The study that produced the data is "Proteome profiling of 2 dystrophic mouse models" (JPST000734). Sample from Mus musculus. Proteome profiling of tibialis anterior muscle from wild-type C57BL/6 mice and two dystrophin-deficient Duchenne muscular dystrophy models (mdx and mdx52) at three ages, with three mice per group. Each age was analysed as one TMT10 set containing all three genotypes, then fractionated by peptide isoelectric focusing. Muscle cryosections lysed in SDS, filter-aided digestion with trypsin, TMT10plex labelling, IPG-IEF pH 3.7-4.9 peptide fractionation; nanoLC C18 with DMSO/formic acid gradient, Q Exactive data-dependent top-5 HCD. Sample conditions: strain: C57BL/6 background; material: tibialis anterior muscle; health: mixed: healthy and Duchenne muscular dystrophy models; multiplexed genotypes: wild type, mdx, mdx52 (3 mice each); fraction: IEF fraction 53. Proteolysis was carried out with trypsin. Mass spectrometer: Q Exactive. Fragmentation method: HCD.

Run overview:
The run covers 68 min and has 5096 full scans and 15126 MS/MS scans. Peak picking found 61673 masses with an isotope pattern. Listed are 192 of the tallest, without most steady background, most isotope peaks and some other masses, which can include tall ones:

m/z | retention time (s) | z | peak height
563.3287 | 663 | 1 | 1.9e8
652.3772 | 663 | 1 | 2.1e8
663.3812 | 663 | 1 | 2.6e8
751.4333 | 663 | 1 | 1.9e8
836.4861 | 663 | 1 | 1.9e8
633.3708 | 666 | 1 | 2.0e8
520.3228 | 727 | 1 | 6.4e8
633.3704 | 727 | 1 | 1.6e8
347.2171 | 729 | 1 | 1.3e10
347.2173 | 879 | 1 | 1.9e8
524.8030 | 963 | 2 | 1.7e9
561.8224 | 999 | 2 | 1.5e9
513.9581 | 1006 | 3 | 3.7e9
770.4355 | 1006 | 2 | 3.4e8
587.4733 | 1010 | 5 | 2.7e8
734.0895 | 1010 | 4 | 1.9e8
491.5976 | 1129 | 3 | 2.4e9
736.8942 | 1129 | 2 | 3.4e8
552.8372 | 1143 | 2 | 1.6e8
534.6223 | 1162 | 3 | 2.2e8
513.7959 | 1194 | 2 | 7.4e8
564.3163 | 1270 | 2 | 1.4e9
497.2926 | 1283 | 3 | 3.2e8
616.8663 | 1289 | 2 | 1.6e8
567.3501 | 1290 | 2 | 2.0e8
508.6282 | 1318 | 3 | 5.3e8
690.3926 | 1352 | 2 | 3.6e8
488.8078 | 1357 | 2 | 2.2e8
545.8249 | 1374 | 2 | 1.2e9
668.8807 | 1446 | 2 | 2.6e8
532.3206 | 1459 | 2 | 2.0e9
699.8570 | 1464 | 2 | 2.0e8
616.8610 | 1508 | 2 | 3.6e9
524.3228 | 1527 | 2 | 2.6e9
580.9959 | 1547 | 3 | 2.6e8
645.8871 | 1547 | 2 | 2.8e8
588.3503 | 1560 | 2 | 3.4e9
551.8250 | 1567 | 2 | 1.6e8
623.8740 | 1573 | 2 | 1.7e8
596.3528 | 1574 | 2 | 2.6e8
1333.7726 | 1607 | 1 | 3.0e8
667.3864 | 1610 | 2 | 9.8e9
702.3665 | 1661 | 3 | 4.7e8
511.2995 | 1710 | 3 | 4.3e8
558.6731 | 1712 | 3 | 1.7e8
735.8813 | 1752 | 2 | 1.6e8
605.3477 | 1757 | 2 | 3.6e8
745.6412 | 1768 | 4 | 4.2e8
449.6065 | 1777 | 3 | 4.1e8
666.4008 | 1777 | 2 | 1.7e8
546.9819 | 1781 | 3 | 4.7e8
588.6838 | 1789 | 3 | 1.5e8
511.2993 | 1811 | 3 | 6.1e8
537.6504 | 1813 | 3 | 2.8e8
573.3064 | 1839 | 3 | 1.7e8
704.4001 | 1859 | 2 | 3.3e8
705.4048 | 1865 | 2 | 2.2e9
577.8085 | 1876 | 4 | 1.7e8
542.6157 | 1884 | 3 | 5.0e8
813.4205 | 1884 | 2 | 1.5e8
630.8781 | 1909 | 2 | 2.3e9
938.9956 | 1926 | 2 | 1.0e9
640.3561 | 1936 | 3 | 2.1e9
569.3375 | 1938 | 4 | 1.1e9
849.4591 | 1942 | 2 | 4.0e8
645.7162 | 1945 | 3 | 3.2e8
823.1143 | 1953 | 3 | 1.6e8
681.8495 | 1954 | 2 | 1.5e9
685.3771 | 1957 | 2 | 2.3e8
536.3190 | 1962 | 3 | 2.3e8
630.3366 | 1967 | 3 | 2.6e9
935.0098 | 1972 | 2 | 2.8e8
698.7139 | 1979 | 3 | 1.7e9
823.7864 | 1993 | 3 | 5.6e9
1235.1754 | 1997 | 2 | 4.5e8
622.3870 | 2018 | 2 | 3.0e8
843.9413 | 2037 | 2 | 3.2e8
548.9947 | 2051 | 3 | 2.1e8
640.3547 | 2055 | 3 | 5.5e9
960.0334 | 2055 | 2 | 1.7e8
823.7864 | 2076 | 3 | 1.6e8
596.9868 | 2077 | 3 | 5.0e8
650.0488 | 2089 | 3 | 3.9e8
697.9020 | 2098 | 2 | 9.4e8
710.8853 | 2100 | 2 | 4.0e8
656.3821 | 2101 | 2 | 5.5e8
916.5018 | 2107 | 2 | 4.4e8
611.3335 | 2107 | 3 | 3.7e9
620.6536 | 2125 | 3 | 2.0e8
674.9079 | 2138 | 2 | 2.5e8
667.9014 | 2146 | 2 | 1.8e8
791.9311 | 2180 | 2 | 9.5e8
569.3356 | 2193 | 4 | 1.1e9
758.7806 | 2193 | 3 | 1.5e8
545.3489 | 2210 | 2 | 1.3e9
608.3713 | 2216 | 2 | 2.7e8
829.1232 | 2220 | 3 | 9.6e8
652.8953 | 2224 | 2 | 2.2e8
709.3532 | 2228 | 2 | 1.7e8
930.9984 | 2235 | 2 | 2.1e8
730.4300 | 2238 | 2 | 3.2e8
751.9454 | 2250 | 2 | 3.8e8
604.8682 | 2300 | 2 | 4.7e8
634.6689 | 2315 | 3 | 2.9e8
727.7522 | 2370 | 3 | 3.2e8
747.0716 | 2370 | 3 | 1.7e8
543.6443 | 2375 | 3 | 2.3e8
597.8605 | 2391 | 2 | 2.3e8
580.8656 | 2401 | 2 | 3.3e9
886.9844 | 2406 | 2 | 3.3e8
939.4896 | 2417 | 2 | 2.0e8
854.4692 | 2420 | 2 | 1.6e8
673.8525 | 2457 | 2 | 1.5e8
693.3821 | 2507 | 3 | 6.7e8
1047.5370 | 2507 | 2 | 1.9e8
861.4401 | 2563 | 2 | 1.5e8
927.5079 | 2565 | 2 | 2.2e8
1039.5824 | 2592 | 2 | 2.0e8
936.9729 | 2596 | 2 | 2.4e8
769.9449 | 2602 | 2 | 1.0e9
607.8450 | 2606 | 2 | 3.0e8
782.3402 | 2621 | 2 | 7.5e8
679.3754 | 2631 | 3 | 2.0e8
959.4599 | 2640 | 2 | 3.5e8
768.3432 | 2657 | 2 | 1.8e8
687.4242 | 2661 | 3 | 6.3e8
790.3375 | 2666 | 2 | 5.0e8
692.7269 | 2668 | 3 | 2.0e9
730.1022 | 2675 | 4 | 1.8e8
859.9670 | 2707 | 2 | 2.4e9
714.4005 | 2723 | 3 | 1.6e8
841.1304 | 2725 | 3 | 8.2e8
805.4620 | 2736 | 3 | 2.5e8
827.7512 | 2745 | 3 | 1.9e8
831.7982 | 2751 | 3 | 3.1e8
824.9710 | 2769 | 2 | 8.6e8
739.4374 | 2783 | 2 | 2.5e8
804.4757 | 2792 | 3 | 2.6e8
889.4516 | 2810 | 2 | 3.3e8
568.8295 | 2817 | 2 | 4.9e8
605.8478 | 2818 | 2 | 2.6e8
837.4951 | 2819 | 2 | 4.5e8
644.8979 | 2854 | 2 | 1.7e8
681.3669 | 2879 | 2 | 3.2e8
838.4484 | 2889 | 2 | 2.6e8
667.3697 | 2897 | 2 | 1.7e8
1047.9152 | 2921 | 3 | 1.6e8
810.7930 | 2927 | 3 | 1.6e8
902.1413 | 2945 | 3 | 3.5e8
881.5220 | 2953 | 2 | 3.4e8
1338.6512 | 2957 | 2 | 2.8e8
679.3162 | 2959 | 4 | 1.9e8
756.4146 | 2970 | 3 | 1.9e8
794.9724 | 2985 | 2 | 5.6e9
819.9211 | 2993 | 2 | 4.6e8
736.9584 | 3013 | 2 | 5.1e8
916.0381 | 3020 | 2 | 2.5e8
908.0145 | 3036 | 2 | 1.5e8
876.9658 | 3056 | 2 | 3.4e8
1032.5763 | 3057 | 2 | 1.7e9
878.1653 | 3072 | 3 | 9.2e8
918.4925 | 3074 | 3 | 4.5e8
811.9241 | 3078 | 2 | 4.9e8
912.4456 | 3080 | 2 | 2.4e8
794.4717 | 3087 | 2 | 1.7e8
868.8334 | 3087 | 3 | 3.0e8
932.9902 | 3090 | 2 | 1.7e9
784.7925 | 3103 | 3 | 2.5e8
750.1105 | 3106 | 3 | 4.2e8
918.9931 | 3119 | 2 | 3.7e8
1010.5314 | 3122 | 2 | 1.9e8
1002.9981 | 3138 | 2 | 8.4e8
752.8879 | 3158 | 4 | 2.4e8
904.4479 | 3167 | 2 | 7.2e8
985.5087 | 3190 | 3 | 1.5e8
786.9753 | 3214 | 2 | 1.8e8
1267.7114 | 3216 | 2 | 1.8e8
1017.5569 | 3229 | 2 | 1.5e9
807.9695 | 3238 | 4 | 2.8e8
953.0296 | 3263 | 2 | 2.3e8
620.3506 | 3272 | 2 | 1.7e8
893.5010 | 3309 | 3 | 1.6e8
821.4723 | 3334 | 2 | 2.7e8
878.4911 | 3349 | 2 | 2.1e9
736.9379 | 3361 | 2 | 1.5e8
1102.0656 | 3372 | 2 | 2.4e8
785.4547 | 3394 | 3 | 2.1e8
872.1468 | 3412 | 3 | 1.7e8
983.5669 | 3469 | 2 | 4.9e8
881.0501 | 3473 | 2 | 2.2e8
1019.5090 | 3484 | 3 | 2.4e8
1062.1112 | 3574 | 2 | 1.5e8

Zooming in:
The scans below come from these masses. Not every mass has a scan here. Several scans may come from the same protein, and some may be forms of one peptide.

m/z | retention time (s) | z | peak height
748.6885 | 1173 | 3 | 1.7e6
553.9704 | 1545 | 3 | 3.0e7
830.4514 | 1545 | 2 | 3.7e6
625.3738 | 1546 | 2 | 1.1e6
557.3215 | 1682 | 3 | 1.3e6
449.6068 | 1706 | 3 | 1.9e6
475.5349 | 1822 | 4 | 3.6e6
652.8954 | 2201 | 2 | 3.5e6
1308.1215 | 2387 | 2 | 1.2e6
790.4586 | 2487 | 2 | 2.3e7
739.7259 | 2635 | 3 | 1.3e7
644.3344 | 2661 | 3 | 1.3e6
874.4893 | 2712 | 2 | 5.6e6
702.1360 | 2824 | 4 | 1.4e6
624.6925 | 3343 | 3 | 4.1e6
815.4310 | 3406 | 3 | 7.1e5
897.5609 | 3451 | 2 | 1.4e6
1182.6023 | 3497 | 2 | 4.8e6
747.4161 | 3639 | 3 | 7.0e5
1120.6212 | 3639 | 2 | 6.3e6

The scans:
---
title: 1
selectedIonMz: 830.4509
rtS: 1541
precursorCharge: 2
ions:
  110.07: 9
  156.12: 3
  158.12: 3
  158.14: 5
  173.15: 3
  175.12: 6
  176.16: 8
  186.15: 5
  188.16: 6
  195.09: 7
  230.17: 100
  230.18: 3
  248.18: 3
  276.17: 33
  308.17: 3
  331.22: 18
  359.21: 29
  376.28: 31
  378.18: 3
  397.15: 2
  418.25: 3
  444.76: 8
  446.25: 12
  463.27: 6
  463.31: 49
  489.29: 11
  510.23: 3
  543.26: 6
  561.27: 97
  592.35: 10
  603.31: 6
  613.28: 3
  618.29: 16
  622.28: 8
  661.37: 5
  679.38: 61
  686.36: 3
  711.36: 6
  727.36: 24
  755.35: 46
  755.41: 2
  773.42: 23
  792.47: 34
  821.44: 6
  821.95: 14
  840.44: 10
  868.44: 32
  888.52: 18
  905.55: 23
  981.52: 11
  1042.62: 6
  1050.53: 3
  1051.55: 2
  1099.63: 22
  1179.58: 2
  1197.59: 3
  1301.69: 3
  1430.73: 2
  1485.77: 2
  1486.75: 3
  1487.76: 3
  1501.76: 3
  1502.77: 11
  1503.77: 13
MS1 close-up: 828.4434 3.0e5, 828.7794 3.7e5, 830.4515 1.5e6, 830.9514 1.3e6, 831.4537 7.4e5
Assigned peaks:
110.07: imm H
195.09: int. GH
230.17: cleaved tag
308.17: int. GHL
331.22: a1
359.21: b1
376.28: y1
378.18: b5^2
397.15: int. SN(+0.98)GH
418.25: a2
444.76: y6-NH3^2
446.25: b2
463.31: y2
543.26: b3-H2O
561.27: b3
592.35: y3
618.29: b4
661.37: y4-H2O
679.38: y4
727.36: a5
755.35: b5
792.47: y5
821.44: parent-H2O^2
840.44: a6
868.44: b6
888.52: y6-NH3
905.55: y6
981.52: b7
1042.62: y7
1050.53: b8-H2O
1099.63: y8
1179.58: b9-H2O
1197.59: b9
1301.69: y10
Suggested sequence: (+229.16)-ESN(+0.98)GHLISESK(+229.16) - 99%
Protein: Starch-binding domain-containing protein 1 (Stbd1, Q8C7E7)

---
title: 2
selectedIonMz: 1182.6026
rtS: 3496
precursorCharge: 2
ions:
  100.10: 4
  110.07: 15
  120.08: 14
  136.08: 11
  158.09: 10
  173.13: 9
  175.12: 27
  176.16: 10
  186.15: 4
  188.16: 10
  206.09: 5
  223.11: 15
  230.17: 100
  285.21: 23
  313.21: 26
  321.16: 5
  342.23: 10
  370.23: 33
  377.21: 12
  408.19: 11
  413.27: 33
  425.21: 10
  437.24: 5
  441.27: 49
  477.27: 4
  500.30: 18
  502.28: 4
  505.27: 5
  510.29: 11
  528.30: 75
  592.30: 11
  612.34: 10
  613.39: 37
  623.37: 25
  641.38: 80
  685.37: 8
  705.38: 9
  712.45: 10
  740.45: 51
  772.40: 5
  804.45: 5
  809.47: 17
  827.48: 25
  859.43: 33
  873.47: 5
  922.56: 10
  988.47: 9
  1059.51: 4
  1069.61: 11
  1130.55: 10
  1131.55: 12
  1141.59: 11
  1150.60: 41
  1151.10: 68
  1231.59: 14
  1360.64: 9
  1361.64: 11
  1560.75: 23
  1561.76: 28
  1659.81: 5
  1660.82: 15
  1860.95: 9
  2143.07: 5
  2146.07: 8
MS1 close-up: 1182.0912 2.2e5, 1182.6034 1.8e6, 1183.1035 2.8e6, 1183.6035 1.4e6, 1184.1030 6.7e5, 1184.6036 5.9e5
Assigned peaks:
120.08: imm F
136.08: imm Y
158.09: y1-NH3
175.12: y1
230.17: cleaved tag
321.16: y2-NH3
370.23: b2-CH4SO
377.21: b1
408.19: y3-NH3
425.21: y3
441.27: b3-CH4SO
477.27: a3
505.27: b3
528.30: b4-CH4SO
592.30: b4
641.38: b5-CH4SO
685.37: y5
705.38: b5
740.45: b6-CH4SO
772.40: y6
804.45: b6
827.48: b7-CH4SO
859.43: y7
873.47: b7-H2O
988.47: y8
1059.51: y9
1069.61: b9-CH4SO
1130.55: y10
1131.55: y10 13C
1150.60: parent-CH4SO^2
1151.10: parent-CH4SO^2 13C
1231.59: y11
1360.64: y12
1361.64: y12 13C
1560.75: y14
1561.76: y14 13C
1659.81: y15
Suggested sequence: (+229.16)-M(+15.99)GASLVSIETAAESSFLSYR - 99%
Protein: Macrophage mannose receptor 1 (Mrc1, Q61830)

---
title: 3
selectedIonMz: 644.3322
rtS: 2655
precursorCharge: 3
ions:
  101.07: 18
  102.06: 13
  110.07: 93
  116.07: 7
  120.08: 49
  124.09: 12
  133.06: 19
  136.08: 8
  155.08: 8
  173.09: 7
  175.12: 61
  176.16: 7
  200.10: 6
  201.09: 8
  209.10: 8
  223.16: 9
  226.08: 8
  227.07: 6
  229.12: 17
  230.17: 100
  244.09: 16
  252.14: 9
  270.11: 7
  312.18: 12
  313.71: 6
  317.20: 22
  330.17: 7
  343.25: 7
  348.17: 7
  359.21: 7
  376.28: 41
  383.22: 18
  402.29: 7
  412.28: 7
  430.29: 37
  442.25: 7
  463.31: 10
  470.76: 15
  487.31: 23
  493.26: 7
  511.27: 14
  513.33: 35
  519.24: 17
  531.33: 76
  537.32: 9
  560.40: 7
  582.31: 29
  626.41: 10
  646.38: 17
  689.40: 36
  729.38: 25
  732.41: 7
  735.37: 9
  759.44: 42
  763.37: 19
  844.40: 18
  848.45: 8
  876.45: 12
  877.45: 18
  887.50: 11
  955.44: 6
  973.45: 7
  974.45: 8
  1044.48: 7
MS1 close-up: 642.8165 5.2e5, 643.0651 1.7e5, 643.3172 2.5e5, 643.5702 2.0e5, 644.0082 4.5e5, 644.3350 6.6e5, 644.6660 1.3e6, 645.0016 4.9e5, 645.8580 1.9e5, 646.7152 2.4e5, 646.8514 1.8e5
Assigned peaks:
101.07: imm Q
102.06: imm E
110.07: imm H
120.08: imm F
173.09: int. AE-CO
175.12: y1
200.10: int. QA
201.09: int. AE
209.10: int. AH
229.12: int. LD
230.17: cleaved tag
244.09: int. DQ
312.18: y2
317.20: b1
330.17: int. TLD
383.22: y3
402.29: a2
412.28: b2-H2O
430.29: b2
493.26: y4-H2O
511.27: y4
513.33: b3-H2O
531.33: b3
582.31: y5
626.41: b4-H2O
729.38: y6
759.44: b5
844.40: y7
887.50: b6
955.44: y8-H2O
973.45: y8
974.45: y8 13C
1044.48: y9
Suggested sequence: (+229.16)-SLTLDQAEDFAQAHR - 99%
Protein: Limbin (Evc2, Q8K1G2)

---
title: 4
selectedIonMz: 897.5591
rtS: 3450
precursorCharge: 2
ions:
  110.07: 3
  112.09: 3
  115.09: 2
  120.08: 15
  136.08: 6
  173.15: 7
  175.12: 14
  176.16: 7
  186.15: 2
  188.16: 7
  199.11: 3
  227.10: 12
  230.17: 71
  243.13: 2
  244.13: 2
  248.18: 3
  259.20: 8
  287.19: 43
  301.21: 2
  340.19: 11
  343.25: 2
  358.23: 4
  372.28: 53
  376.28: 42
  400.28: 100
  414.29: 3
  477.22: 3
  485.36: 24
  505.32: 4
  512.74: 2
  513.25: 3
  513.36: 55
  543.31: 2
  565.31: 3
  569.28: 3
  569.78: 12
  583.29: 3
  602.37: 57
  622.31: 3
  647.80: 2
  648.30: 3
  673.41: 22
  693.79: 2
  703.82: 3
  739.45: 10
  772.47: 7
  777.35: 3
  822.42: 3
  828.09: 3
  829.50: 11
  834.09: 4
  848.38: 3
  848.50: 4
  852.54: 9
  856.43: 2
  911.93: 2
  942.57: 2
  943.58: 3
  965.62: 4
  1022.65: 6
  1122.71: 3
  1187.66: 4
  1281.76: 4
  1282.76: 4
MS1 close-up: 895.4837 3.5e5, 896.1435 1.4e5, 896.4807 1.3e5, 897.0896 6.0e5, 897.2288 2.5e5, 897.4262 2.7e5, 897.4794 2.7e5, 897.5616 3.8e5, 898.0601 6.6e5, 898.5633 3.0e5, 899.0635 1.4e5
Assigned peaks:
199.11: int. PQ(+0.98)-CO
227.10: int. PQ(+0.98)
230.17: cleaved tag
243.13: int. Q(+0.98)L
259.20: a1
287.19: b1
340.19: int. IPQ(+0.98)
372.28: a2
376.28: y1
400.28: b2
485.36: a3
505.32: y2
513.36: b3
602.37: y3
673.41: y4
739.45: b5
772.47: y5
829.50: y6
852.54: b6
942.57: y7
965.62: b7
1022.65: b8
1281.76: y10
1282.76: y10 13C
Suggested sequence: (+229.16)-GLIPQ(+0.98)LIGVAPEK(+229.16) - 80%; else (+229.16)-GLLPQ(+0.98)LLGVAPEK(+229.16) - 15%
Protein: Electrogenic aspartate/glutamate antiporter SLC25A12, mitochondrial (Slc25a12, Q8BH59) (or a close relative)

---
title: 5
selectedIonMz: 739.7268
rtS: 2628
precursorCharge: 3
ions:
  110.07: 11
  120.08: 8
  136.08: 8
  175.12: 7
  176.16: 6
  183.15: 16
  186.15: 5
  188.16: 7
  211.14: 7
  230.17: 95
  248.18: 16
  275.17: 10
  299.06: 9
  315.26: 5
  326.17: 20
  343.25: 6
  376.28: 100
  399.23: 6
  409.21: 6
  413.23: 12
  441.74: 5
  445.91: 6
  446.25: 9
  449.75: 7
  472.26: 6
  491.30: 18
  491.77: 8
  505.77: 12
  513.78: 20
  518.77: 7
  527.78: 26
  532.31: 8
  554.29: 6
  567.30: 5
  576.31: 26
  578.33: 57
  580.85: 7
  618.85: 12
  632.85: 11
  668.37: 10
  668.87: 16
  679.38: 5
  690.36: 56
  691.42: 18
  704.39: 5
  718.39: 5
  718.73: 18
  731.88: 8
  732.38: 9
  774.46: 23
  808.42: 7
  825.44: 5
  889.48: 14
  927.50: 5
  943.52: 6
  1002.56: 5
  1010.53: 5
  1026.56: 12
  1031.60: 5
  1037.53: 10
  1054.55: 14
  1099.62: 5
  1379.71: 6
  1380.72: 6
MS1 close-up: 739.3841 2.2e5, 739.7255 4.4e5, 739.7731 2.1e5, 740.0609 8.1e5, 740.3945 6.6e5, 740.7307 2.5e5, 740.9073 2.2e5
Assigned peaks:
120.08: imm F
136.08: imm Y
183.15: int. PL-CO
211.14: int. PL
230.17: cleaved tag
275.17: b2^2
326.17: int. PLD
376.28: y1
413.23: b4^2
491.30: y2
518.77: b6-H2O^2
527.78: b6^2
532.31: b2-NH3
567.30: b7-H2O^2
576.31: b7^2
578.33: y3
632.85: b8^2
679.38: b3-NH3
690.36: b9^2
691.42: y4
718.39: parent-CH4SO^3
774.46: y5-CH4SO
808.42: b4-NH3
825.44: b4
889.48: y6-CH4SO
1002.56: y7-CH4SO
1026.56: a6
1037.53: b6-NH3
1054.55: b6
1099.62: y8-CH4SO
1379.71: b9
1380.72: b9 13C
Suggested sequence: (+229.16)-YRFETQPLDM(+15.99)ISDK(+229.16) - 99%
Protein: Xin actin-binding repeat-containing protein 2 (Xirp2, Q4U4S6)

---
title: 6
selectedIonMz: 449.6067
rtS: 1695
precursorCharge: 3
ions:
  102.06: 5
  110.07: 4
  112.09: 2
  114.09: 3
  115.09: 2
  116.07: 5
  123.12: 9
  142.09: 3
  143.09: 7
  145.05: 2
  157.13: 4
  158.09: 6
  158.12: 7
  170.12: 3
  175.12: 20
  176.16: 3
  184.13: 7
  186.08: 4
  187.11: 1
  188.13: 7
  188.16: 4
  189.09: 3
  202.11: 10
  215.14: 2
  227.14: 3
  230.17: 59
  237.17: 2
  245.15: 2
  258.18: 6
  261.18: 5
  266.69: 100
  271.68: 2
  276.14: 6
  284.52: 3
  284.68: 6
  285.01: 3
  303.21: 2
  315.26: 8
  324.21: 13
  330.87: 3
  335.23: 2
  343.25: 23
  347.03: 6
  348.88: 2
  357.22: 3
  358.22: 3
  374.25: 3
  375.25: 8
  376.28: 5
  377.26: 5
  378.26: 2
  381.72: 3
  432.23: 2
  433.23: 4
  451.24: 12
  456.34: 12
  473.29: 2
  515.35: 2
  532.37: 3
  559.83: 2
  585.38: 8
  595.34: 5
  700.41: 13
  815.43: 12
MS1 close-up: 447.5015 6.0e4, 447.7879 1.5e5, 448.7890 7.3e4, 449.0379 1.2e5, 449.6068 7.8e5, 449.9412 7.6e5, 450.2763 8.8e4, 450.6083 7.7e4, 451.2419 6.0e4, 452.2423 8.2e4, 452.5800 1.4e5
Assigned peaks:
102.06: imm E
112.09: imm R-NH3
158.09: y1-NH3
175.12: y1
230.17: cleaved tag
258.18: y2-NH3^2
266.69: y2^2
315.26: a1
324.21: y3^2
343.25: b1
381.72: y4^2
456.34: b2
473.29: int. DK(+229.16)
515.35: y2-NH3
532.37: y2
585.38: b3
700.41: b4
815.43: b5
Suggested sequence: (+229.16)-LLEDDK(+229.16)R - 99%
Protein: SH3 domain-binding protein 5 (Sh3bp5, Q9Z131) (or a close relative)

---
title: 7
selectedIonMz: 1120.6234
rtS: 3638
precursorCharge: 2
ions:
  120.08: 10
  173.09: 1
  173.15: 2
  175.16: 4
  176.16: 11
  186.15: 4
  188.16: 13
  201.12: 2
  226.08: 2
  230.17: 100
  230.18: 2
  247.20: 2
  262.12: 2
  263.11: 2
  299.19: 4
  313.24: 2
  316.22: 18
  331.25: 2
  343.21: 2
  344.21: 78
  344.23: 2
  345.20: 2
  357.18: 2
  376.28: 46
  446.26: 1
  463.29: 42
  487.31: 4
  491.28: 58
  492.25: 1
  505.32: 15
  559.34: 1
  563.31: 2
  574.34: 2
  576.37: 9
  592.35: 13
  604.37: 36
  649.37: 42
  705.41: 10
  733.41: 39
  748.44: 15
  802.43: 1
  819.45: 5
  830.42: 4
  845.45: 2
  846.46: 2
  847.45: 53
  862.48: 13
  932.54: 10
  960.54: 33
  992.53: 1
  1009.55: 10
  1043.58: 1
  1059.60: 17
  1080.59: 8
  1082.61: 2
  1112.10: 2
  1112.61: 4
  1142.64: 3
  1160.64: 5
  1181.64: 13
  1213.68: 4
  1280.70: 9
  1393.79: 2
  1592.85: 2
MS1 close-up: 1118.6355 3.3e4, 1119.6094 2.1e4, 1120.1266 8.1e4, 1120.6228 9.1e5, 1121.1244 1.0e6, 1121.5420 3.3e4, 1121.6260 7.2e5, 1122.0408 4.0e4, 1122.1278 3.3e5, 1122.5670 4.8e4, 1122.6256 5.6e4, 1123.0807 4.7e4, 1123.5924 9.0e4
Assigned peaks:
120.08: imm F
173.09: int. TA
201.12: int. VT
230.17: cleaved tag
262.12: int. FN
316.22: a1
344.21: b1
357.18: int. LEN
376.28: y1
463.29: a2
487.31: y2-H2O
491.28: b2
505.32: y2
574.34: y3-H2O
576.37: a3
592.35: y3
604.37: b3
649.37: y4
705.41: a4
733.41: b4
748.44: y5
819.45: a5
830.42: b5-NH3
845.45: y6-NH3
847.45: b5
862.48: y6
932.54: a6
960.54: b6
992.53: y7-NH3
1009.55: y7
1059.60: b7
1080.59: y8
1112.10: parent-NH3^2
1112.61: parent-NH3^2 13C
1142.64: b8-H2O
1160.64: b8
1181.64: y9
1213.68: b9-H2O
1280.70: y10
1393.79: y11
Suggested sequence: (+229.16)-NFLENLVTAFNVGSEK(+229.16) - 99%
Protein: Collagen alpha-1(XIV) chain (Col14a1, Q80X19)

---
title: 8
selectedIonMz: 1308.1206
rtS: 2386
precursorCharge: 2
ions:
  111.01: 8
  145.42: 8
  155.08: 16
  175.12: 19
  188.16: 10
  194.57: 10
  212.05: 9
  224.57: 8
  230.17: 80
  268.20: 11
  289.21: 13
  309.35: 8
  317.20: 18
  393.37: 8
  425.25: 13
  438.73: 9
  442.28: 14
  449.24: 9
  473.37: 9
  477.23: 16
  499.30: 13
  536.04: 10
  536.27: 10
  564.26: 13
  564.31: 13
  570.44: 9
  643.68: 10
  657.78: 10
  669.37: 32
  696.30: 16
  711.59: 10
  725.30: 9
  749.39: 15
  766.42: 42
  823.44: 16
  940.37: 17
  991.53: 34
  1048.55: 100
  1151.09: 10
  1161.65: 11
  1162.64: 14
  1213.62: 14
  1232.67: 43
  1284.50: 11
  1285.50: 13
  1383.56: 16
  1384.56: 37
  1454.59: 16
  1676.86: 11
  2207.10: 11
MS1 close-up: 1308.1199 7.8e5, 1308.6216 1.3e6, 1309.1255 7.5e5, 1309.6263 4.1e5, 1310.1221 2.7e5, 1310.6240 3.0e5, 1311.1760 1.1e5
Assigned peaks:
155.08: int. GP
175.12: y1
230.17: cleaved tag
289.21: a1
317.20: b1
425.25: y4-NH3
442.28: y4
449.24: a2
477.23: b2
499.30: y5
536.27: a3
564.26: b3
669.37: y7
749.39: y8-NH3
766.42: y8
823.44: y9
940.37: b6
991.53: y11
1048.55: y12
1161.65: y13
1162.64: y13 13C
1232.67: y14
1284.50: b9
1285.50: b9 13C
1383.56: b10
1454.59: b11
Suggested sequence: (+229.16)-SC(+57.02)SC(+57.02)SETNEVALGPAGPP(+15.99)GGPGLR - 75%
Protein: Collagen alpha-1(XIV) chain (Col14a1, Q80X19), if the peptide is right

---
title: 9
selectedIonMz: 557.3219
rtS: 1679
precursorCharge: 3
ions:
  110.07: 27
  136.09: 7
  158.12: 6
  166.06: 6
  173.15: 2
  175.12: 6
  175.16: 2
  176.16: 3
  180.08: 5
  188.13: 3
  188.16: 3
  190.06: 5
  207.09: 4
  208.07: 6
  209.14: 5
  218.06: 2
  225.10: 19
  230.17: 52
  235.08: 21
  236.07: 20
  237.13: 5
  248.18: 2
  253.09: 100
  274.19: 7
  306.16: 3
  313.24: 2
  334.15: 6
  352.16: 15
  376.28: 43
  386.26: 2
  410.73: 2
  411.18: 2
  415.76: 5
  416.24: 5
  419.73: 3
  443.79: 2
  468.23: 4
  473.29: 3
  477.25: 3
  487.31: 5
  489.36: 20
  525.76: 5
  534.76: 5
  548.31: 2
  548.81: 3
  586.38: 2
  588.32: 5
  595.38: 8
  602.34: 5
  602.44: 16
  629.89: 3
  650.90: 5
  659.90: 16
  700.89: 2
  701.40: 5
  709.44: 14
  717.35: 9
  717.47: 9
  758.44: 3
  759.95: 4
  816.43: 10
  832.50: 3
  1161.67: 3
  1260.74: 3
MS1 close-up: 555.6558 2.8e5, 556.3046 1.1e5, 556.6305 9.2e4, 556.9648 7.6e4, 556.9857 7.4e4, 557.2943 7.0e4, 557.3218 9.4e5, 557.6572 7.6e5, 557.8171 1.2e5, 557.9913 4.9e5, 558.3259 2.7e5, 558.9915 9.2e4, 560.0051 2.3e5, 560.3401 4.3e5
Assigned peaks:
110.07: imm H
209.14: int. HV-CO
225.10: a2
230.17: cleaved tag
235.08: b2-H2O
237.13: int. HV
253.09: b2
334.15: b3-H2O
352.16: b3
376.28: y1
410.73: b5-H2O^2
419.73: b5^2
473.29: y8^3
477.25: b6^2
487.31: int. EK(+229.16)
489.36: y2
525.76: b7-H2O^2
534.76: b7^2
586.38: y6-H2O^2
588.32: int. K(+229.16)DD
595.38: y6^2
602.34: int. EK(+229.16)D
602.44: y3
650.90: y7-H2O^2
659.90: y7^2
701.40: int. VEK(+229.16)D
709.44: y8^2
717.47: y4
832.50: y5
Suggested sequence: DHVEK(+229.16)DDIIK(+229.16) - 99%
Protein: Kelch-like protein 41 (Klhl41, A2AUC9)

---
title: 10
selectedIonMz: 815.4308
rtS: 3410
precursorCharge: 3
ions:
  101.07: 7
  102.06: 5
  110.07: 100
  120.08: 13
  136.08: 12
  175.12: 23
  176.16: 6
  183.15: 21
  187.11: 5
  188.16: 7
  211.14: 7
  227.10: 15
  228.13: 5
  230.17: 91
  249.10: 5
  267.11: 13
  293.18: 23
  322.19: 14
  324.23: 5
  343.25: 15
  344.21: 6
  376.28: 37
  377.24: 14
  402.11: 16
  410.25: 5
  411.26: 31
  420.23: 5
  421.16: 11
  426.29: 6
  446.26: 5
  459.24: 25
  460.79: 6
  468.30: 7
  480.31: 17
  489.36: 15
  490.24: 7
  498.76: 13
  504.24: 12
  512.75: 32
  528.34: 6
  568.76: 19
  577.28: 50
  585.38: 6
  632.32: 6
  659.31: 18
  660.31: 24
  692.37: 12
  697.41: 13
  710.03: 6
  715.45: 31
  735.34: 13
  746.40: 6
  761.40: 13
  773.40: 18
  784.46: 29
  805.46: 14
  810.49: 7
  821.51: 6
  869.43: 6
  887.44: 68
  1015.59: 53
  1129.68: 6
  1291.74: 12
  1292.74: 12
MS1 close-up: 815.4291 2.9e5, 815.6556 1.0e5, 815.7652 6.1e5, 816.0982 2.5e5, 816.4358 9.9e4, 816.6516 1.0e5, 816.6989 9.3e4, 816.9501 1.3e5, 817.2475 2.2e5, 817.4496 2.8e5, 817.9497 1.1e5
Assigned peaks:
102.06: imm E
110.07: imm H
120.08: imm F
136.08: imm Y
175.12: y1
183.15: int. LP-CO
211.14: int. LP
228.13: int. LN
230.17: cleaved tag
249.10: int. HE-H2O
267.11: int. HE
322.19: y2
324.23: int. LPI
344.21: b1
459.24: b2
504.24: b7-NH3^2
512.75: b7^2
568.76: b8-NH3^2
577.28: b8^2
632.32: a4
660.31: b4
692.37: y6
773.40: b5
805.46: y7
869.43: b6-H2O
887.44: b6
1015.59: y9
1291.74: y11
1292.74: y11 13C
Suggested sequence: (+229.16)-NDNSLNHEYLPILGLAEFR - 99%
Protein: Aspartate aminotransferase, cytoplasmic (Got1, P05201)

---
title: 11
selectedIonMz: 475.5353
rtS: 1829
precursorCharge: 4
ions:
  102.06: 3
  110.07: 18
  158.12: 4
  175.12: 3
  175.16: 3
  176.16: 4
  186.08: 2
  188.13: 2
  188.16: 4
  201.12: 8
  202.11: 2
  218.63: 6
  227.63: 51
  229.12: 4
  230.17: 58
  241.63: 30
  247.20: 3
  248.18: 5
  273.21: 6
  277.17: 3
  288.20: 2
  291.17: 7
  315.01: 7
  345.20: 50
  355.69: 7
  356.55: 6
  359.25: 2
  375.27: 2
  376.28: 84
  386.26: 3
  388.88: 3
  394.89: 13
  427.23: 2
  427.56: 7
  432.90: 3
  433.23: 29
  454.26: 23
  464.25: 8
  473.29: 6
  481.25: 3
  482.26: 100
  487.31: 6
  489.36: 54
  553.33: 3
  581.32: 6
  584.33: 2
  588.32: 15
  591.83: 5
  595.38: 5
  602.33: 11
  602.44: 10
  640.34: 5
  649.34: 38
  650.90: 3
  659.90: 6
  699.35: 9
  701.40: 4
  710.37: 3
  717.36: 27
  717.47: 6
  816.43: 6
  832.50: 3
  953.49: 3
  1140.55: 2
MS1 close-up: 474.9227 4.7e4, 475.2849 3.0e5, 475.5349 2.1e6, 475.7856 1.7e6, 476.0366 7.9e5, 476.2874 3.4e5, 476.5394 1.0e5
Compared with scan 9, the neutral mass is about 229.17 Da heavier. Recurring here: scan 9's y1, y2, y3, y4, y5, y6^2, y7^2 and y8^3. Shifted by that mass, divided by the ion's charge: that scan's b2 to 482.26, b3 to 581.32, b6^2 to 591.83, b7^2 to 649.34.
Assigned peaks:
102.06: imm E
110.07: imm H
201.12: int. VE-CO
229.12: int. VE
230.17: cleaved tag
241.63: b2^2
291.17: b3^2
345.20: b1
355.69: b4^2
356.55: b5^3
359.25: y1-NH3
376.28: y1
394.89: b6^3
433.23: b7^3
454.26: a2
464.25: b2-H2O
473.29: y8^3
482.26: b2
487.31: int. EK(+229.16)
489.36: y2
553.33: a3
581.32: b3
584.33: int. EK(+229.16)D-H2O
588.32: int. K(+229.16)DD
591.83: b6^2
595.38: y6^2
602.33: int. EK(+229.16)D
602.44: y3
640.34: b7-H2O^2
649.34: b7^2
650.90: y7-H2O^2
659.90: y7^2
701.40: int. VEK(+229.16)D
710.37: b4
717.36: int. EK(+229.16)DD
717.47: y4
832.50: y5
Suggested sequence: (+229.16)-DHVEK(+229.16)DDIIK(+229.16) - 99%
Protein: Kelch-like protein 41 (Klhl41, A2AUC9)

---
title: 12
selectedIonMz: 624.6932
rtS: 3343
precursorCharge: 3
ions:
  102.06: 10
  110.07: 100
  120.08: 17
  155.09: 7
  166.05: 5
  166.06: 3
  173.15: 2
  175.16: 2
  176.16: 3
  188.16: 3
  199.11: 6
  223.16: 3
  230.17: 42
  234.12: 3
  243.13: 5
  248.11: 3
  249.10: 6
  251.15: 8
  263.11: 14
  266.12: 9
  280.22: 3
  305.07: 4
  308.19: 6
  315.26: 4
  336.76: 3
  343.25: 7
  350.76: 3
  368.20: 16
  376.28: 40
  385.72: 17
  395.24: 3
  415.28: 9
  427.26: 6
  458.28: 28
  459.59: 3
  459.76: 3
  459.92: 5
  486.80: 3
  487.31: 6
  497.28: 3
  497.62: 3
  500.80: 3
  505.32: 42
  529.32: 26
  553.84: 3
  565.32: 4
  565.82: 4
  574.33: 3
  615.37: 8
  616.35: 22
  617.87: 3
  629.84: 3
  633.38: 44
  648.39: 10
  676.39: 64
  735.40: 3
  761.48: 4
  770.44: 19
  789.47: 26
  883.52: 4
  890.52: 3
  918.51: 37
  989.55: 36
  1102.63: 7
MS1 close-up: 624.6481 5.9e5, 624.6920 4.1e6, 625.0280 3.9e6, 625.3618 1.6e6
Assigned peaks:
102.06: imm E
110.07: imm H
120.08: imm F
223.16: int. LH-CO
230.17: cleaved tag
243.13: int. IE
251.15: int. LH
266.12: int. HQ
308.19: y3-H2O^2
315.26: a1
343.25: b1
376.28: y1
385.72: y4^2
458.28: b2
487.31: y2-H2O
505.32: y2
529.32: b3
615.37: y3-H2O
616.35: y3-NH3
633.38: y3
648.39: a4
676.39: b4
761.48: a5
770.44: y4
789.47: b5
883.52: y5
890.52: a6
918.51: b6
989.55: b7
1102.63: b8
Suggested sequence: (+229.16)-LDAFIEALHQEK(+229.16) - 99%
Protein: Dynamin-like GTPase OPA1, mitochondrial (Opa1, P58281)

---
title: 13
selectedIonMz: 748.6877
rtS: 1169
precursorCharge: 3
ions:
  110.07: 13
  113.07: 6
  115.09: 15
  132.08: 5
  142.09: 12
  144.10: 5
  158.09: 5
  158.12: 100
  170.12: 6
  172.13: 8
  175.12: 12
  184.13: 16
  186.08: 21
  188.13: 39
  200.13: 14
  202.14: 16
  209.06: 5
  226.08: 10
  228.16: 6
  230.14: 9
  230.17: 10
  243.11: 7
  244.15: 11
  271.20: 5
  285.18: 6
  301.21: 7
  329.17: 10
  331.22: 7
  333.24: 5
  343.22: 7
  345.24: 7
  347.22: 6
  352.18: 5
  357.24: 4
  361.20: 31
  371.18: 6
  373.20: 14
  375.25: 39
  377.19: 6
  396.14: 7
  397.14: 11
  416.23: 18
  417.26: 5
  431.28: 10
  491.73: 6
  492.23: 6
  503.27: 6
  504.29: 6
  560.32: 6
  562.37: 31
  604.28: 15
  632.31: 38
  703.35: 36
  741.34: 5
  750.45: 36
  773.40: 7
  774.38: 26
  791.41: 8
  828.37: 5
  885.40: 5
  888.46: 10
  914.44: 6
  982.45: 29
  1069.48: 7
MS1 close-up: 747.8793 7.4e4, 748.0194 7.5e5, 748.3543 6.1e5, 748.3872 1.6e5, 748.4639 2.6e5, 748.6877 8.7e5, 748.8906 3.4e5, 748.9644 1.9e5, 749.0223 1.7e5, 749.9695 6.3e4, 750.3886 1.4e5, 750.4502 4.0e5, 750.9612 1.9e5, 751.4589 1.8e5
Assigned peaks:
110.07: imm H
158.09: y1-NH3
175.12: y1
230.17: cleaved tag
301.21: b1
361.20: y2
371.18: y6^2
416.23: b2
491.73: y9^2
492.23: y9^2 13C
503.27: b3
604.28: y5
632.31: b4
703.35: b5
741.34: y6
774.38: b6
828.37: y7
885.40: y8
982.45: y9
1069.48: y10
Suggested sequence: (+229.16)-ADSEAARN(+0.98)QSPGSHGGEWR isolated at M+2 - 55%; else (+229.16)-ADSEAARNQ(+0.98)SPGSHGGEWR isolated at M+2 - 30%
Protein: Starch-binding domain-containing protein 1 (Stbd1, Q8C7E7)

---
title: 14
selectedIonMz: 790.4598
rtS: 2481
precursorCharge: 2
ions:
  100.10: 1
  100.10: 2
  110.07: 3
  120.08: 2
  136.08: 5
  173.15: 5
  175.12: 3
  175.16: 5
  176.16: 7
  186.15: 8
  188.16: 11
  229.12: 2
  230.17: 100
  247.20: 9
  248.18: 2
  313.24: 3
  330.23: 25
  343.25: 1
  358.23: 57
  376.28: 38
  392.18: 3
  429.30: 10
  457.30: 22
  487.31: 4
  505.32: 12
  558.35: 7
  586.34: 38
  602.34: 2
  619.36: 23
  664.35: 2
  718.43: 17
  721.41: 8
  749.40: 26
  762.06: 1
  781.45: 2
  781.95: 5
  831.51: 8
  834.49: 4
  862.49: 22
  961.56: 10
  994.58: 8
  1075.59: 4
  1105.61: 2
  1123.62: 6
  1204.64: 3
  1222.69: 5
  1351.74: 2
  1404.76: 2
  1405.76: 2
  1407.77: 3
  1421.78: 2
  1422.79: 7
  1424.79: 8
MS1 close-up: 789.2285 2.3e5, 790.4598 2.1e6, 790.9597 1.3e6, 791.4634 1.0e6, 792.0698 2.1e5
Assigned peaks:
136.08: imm Y
229.12: int. VE
230.17: cleaved tag
330.23: a1
358.23: b1
376.28: y1
392.18: int. VEY
429.30: a2
457.30: b2
487.31: y2-H2O
505.32: y2
558.35: a3
586.34: b3
602.34: y3-NH3
619.36: y3
718.43: y4
721.41: a4
749.40: b4
781.45: parent-H2O^2
781.95: parent-NH3^2
831.51: y5
834.49: a5
862.49: b5
961.56: b6
994.58: y6
1075.59: b7
1105.61: y7-H2O
1123.62: y7
1204.64: b8
1222.69: y8
Suggested sequence: (+229.16)-QVEYLVNEK(+229.16) - 99%
Protein: Aspartate aminotransferase, cytoplasmic (Got1, P05201)

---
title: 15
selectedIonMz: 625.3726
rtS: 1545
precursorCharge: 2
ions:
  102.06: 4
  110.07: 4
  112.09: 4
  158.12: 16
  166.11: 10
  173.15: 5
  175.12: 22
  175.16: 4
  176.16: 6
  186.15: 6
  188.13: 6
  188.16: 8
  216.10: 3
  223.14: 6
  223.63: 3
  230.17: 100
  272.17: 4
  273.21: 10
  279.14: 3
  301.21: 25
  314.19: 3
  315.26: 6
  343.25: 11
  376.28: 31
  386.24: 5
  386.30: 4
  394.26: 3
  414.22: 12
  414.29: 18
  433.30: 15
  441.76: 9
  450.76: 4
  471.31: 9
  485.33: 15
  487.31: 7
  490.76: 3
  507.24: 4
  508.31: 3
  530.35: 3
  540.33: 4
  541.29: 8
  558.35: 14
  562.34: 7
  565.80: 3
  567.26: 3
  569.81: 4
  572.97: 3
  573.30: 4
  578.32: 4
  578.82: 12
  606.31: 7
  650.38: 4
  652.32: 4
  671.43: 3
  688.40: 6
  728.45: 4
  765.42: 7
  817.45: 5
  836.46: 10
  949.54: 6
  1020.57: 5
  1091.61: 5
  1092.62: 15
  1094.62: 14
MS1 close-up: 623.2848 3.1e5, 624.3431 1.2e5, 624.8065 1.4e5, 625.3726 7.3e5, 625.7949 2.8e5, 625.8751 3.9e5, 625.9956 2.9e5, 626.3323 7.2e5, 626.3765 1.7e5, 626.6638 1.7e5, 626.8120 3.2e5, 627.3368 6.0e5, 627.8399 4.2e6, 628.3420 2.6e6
Assigned peaks:
112.09: imm R-NH3
175.12: y1
230.17: cleaved tag
273.21: a1
301.21: b1
314.19: y2-NH3
386.30: a2
414.29: b2
485.33: b3
650.38: y4
836.46: y6
949.54: y7
Suggested sequence: (+229.16)-ALADRYRR - 50%
Protein: E3 ubiquitin-protein ligase MYCBP2 (Mycbp2, Q7TPH6), if the peptide is right

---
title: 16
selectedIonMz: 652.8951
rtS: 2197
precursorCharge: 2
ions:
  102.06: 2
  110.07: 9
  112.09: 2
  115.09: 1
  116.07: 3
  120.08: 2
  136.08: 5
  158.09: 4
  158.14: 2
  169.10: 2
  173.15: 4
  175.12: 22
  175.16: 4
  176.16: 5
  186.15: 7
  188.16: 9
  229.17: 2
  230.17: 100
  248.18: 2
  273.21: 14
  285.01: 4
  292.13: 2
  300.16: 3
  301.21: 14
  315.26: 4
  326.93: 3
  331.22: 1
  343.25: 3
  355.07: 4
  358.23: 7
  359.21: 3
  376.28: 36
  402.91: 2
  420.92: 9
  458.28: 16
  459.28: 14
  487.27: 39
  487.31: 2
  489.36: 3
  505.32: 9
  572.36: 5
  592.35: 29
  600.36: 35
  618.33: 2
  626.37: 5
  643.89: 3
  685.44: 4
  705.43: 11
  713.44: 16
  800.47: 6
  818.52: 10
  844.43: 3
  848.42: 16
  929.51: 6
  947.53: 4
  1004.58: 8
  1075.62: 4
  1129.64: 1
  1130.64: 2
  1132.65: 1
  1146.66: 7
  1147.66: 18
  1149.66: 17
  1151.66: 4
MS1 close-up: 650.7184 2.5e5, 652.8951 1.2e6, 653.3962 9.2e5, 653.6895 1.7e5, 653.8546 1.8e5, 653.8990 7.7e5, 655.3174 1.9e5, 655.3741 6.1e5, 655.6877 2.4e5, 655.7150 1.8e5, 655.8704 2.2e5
Assigned peaks:
102.06: imm E
230.17: cleaved tag
273.21: a1
300.16: int. GEL
301.21: b1
358.23: b2
376.28: y1
459.28: a3
487.27: b3
487.31: y2-H2O
505.32: y2
572.36: a4
592.35: y3
600.36: b4
643.89: parent-H2O^2
685.44: a5
705.43: y4
713.44: b5
800.47: b6
818.52: y5
929.51: b7
1004.58: y7
Suggested sequence: (+229.16)-AGELISEK(+229.16) - 99%
Protein: Nebulin-related-anchoring protein (Nrap, Q80XB4)

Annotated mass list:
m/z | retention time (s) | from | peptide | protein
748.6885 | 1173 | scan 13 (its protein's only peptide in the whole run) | (+229.16)-ADSEAARN(+0.98)QSPGSHGGEWR isolated at M+2 (uncertain) | Stbd1 (rests on one peptide)
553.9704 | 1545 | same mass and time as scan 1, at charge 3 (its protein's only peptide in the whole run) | (+229.16)-ESN(+0.98)GHLISESK(+229.16) | Stbd1 (rests on one peptide)
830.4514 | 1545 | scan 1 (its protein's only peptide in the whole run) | (+229.16)-ESN(+0.98)GHLISESK(+229.16) | Stbd1 (rests on one peptide)
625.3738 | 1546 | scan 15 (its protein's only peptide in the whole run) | (+229.16)-ALADRYRR (uncertain) | Mycbp2, if the peptide is right (rests on one peptide)
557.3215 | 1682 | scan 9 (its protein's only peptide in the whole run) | DHVEK(+229.16)DDIIK(+229.16) | Klhl41 (rests on one peptide)
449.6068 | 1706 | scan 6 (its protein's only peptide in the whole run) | (+229.16)-LLEDDK(+229.16)R | Sh3bp5 (or a close relative) (rests on one peptide)
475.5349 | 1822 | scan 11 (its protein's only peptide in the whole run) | (+229.16)-DHVEK(+229.16)DDIIK(+229.16) | Klhl41 (rests on one peptide)
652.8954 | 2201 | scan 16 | (+229.16)-AGELISEK(+229.16) | Nrap
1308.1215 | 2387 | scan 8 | (+229.16)-SC(+57.02)SC(+57.02)SETNEVALGPAGPP(+15.99)GGPGLR (uncertain) | Col14a1, if the peptide is right
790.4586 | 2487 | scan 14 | (+229.16)-QVEYLVNEK(+229.16) | Got1
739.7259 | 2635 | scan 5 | (+229.16)-YRFETQPLDM(+15.99)ISDK(+229.16) | Xirp2
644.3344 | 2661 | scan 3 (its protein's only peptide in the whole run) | (+229.16)-SLTLDQAEDFAQAHR | Evc2 (rests on one peptide)
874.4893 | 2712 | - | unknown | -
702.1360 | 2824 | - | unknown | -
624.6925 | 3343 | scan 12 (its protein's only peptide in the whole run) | (+229.16)-LDAFIEALHQEK(+229.16) | Opa1 (rests on one peptide)
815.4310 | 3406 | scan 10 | (+229.16)-NDNSLNHEYLPILGLAEFR | Got1
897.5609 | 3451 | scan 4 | (+229.16)-GLIPQ(+0.98)LIGVAPEK(+229.16) (I or L uncertain) | Slc25a12 (or a close relative)
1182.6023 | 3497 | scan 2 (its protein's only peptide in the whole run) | (+229.16)-M(+15.99)GASLVSIETAAESSFLSYR | Mrc1 (rests on one peptide)
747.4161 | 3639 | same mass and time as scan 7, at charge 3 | (+229.16)-NFLENLVTAFNVGSEK(+229.16) | Col14a1
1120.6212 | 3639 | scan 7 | (+229.16)-NFLENLVTAFNVGSEK(+229.16) | Col14a1

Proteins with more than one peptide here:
- Scans 1 and 13: 2 peptides of Starch-binding domain-containing protein 1 (Stbd1, Q8C7E7). These scans cover residues 81-91 and 128-146 of its 338 residues.
- Scans 10 and 14: 2 peptides of Aspartate aminotransferase, cytoplasmic (Got1, P05201). These scans cover residues 63-81 and 370-378 of its 413 residues.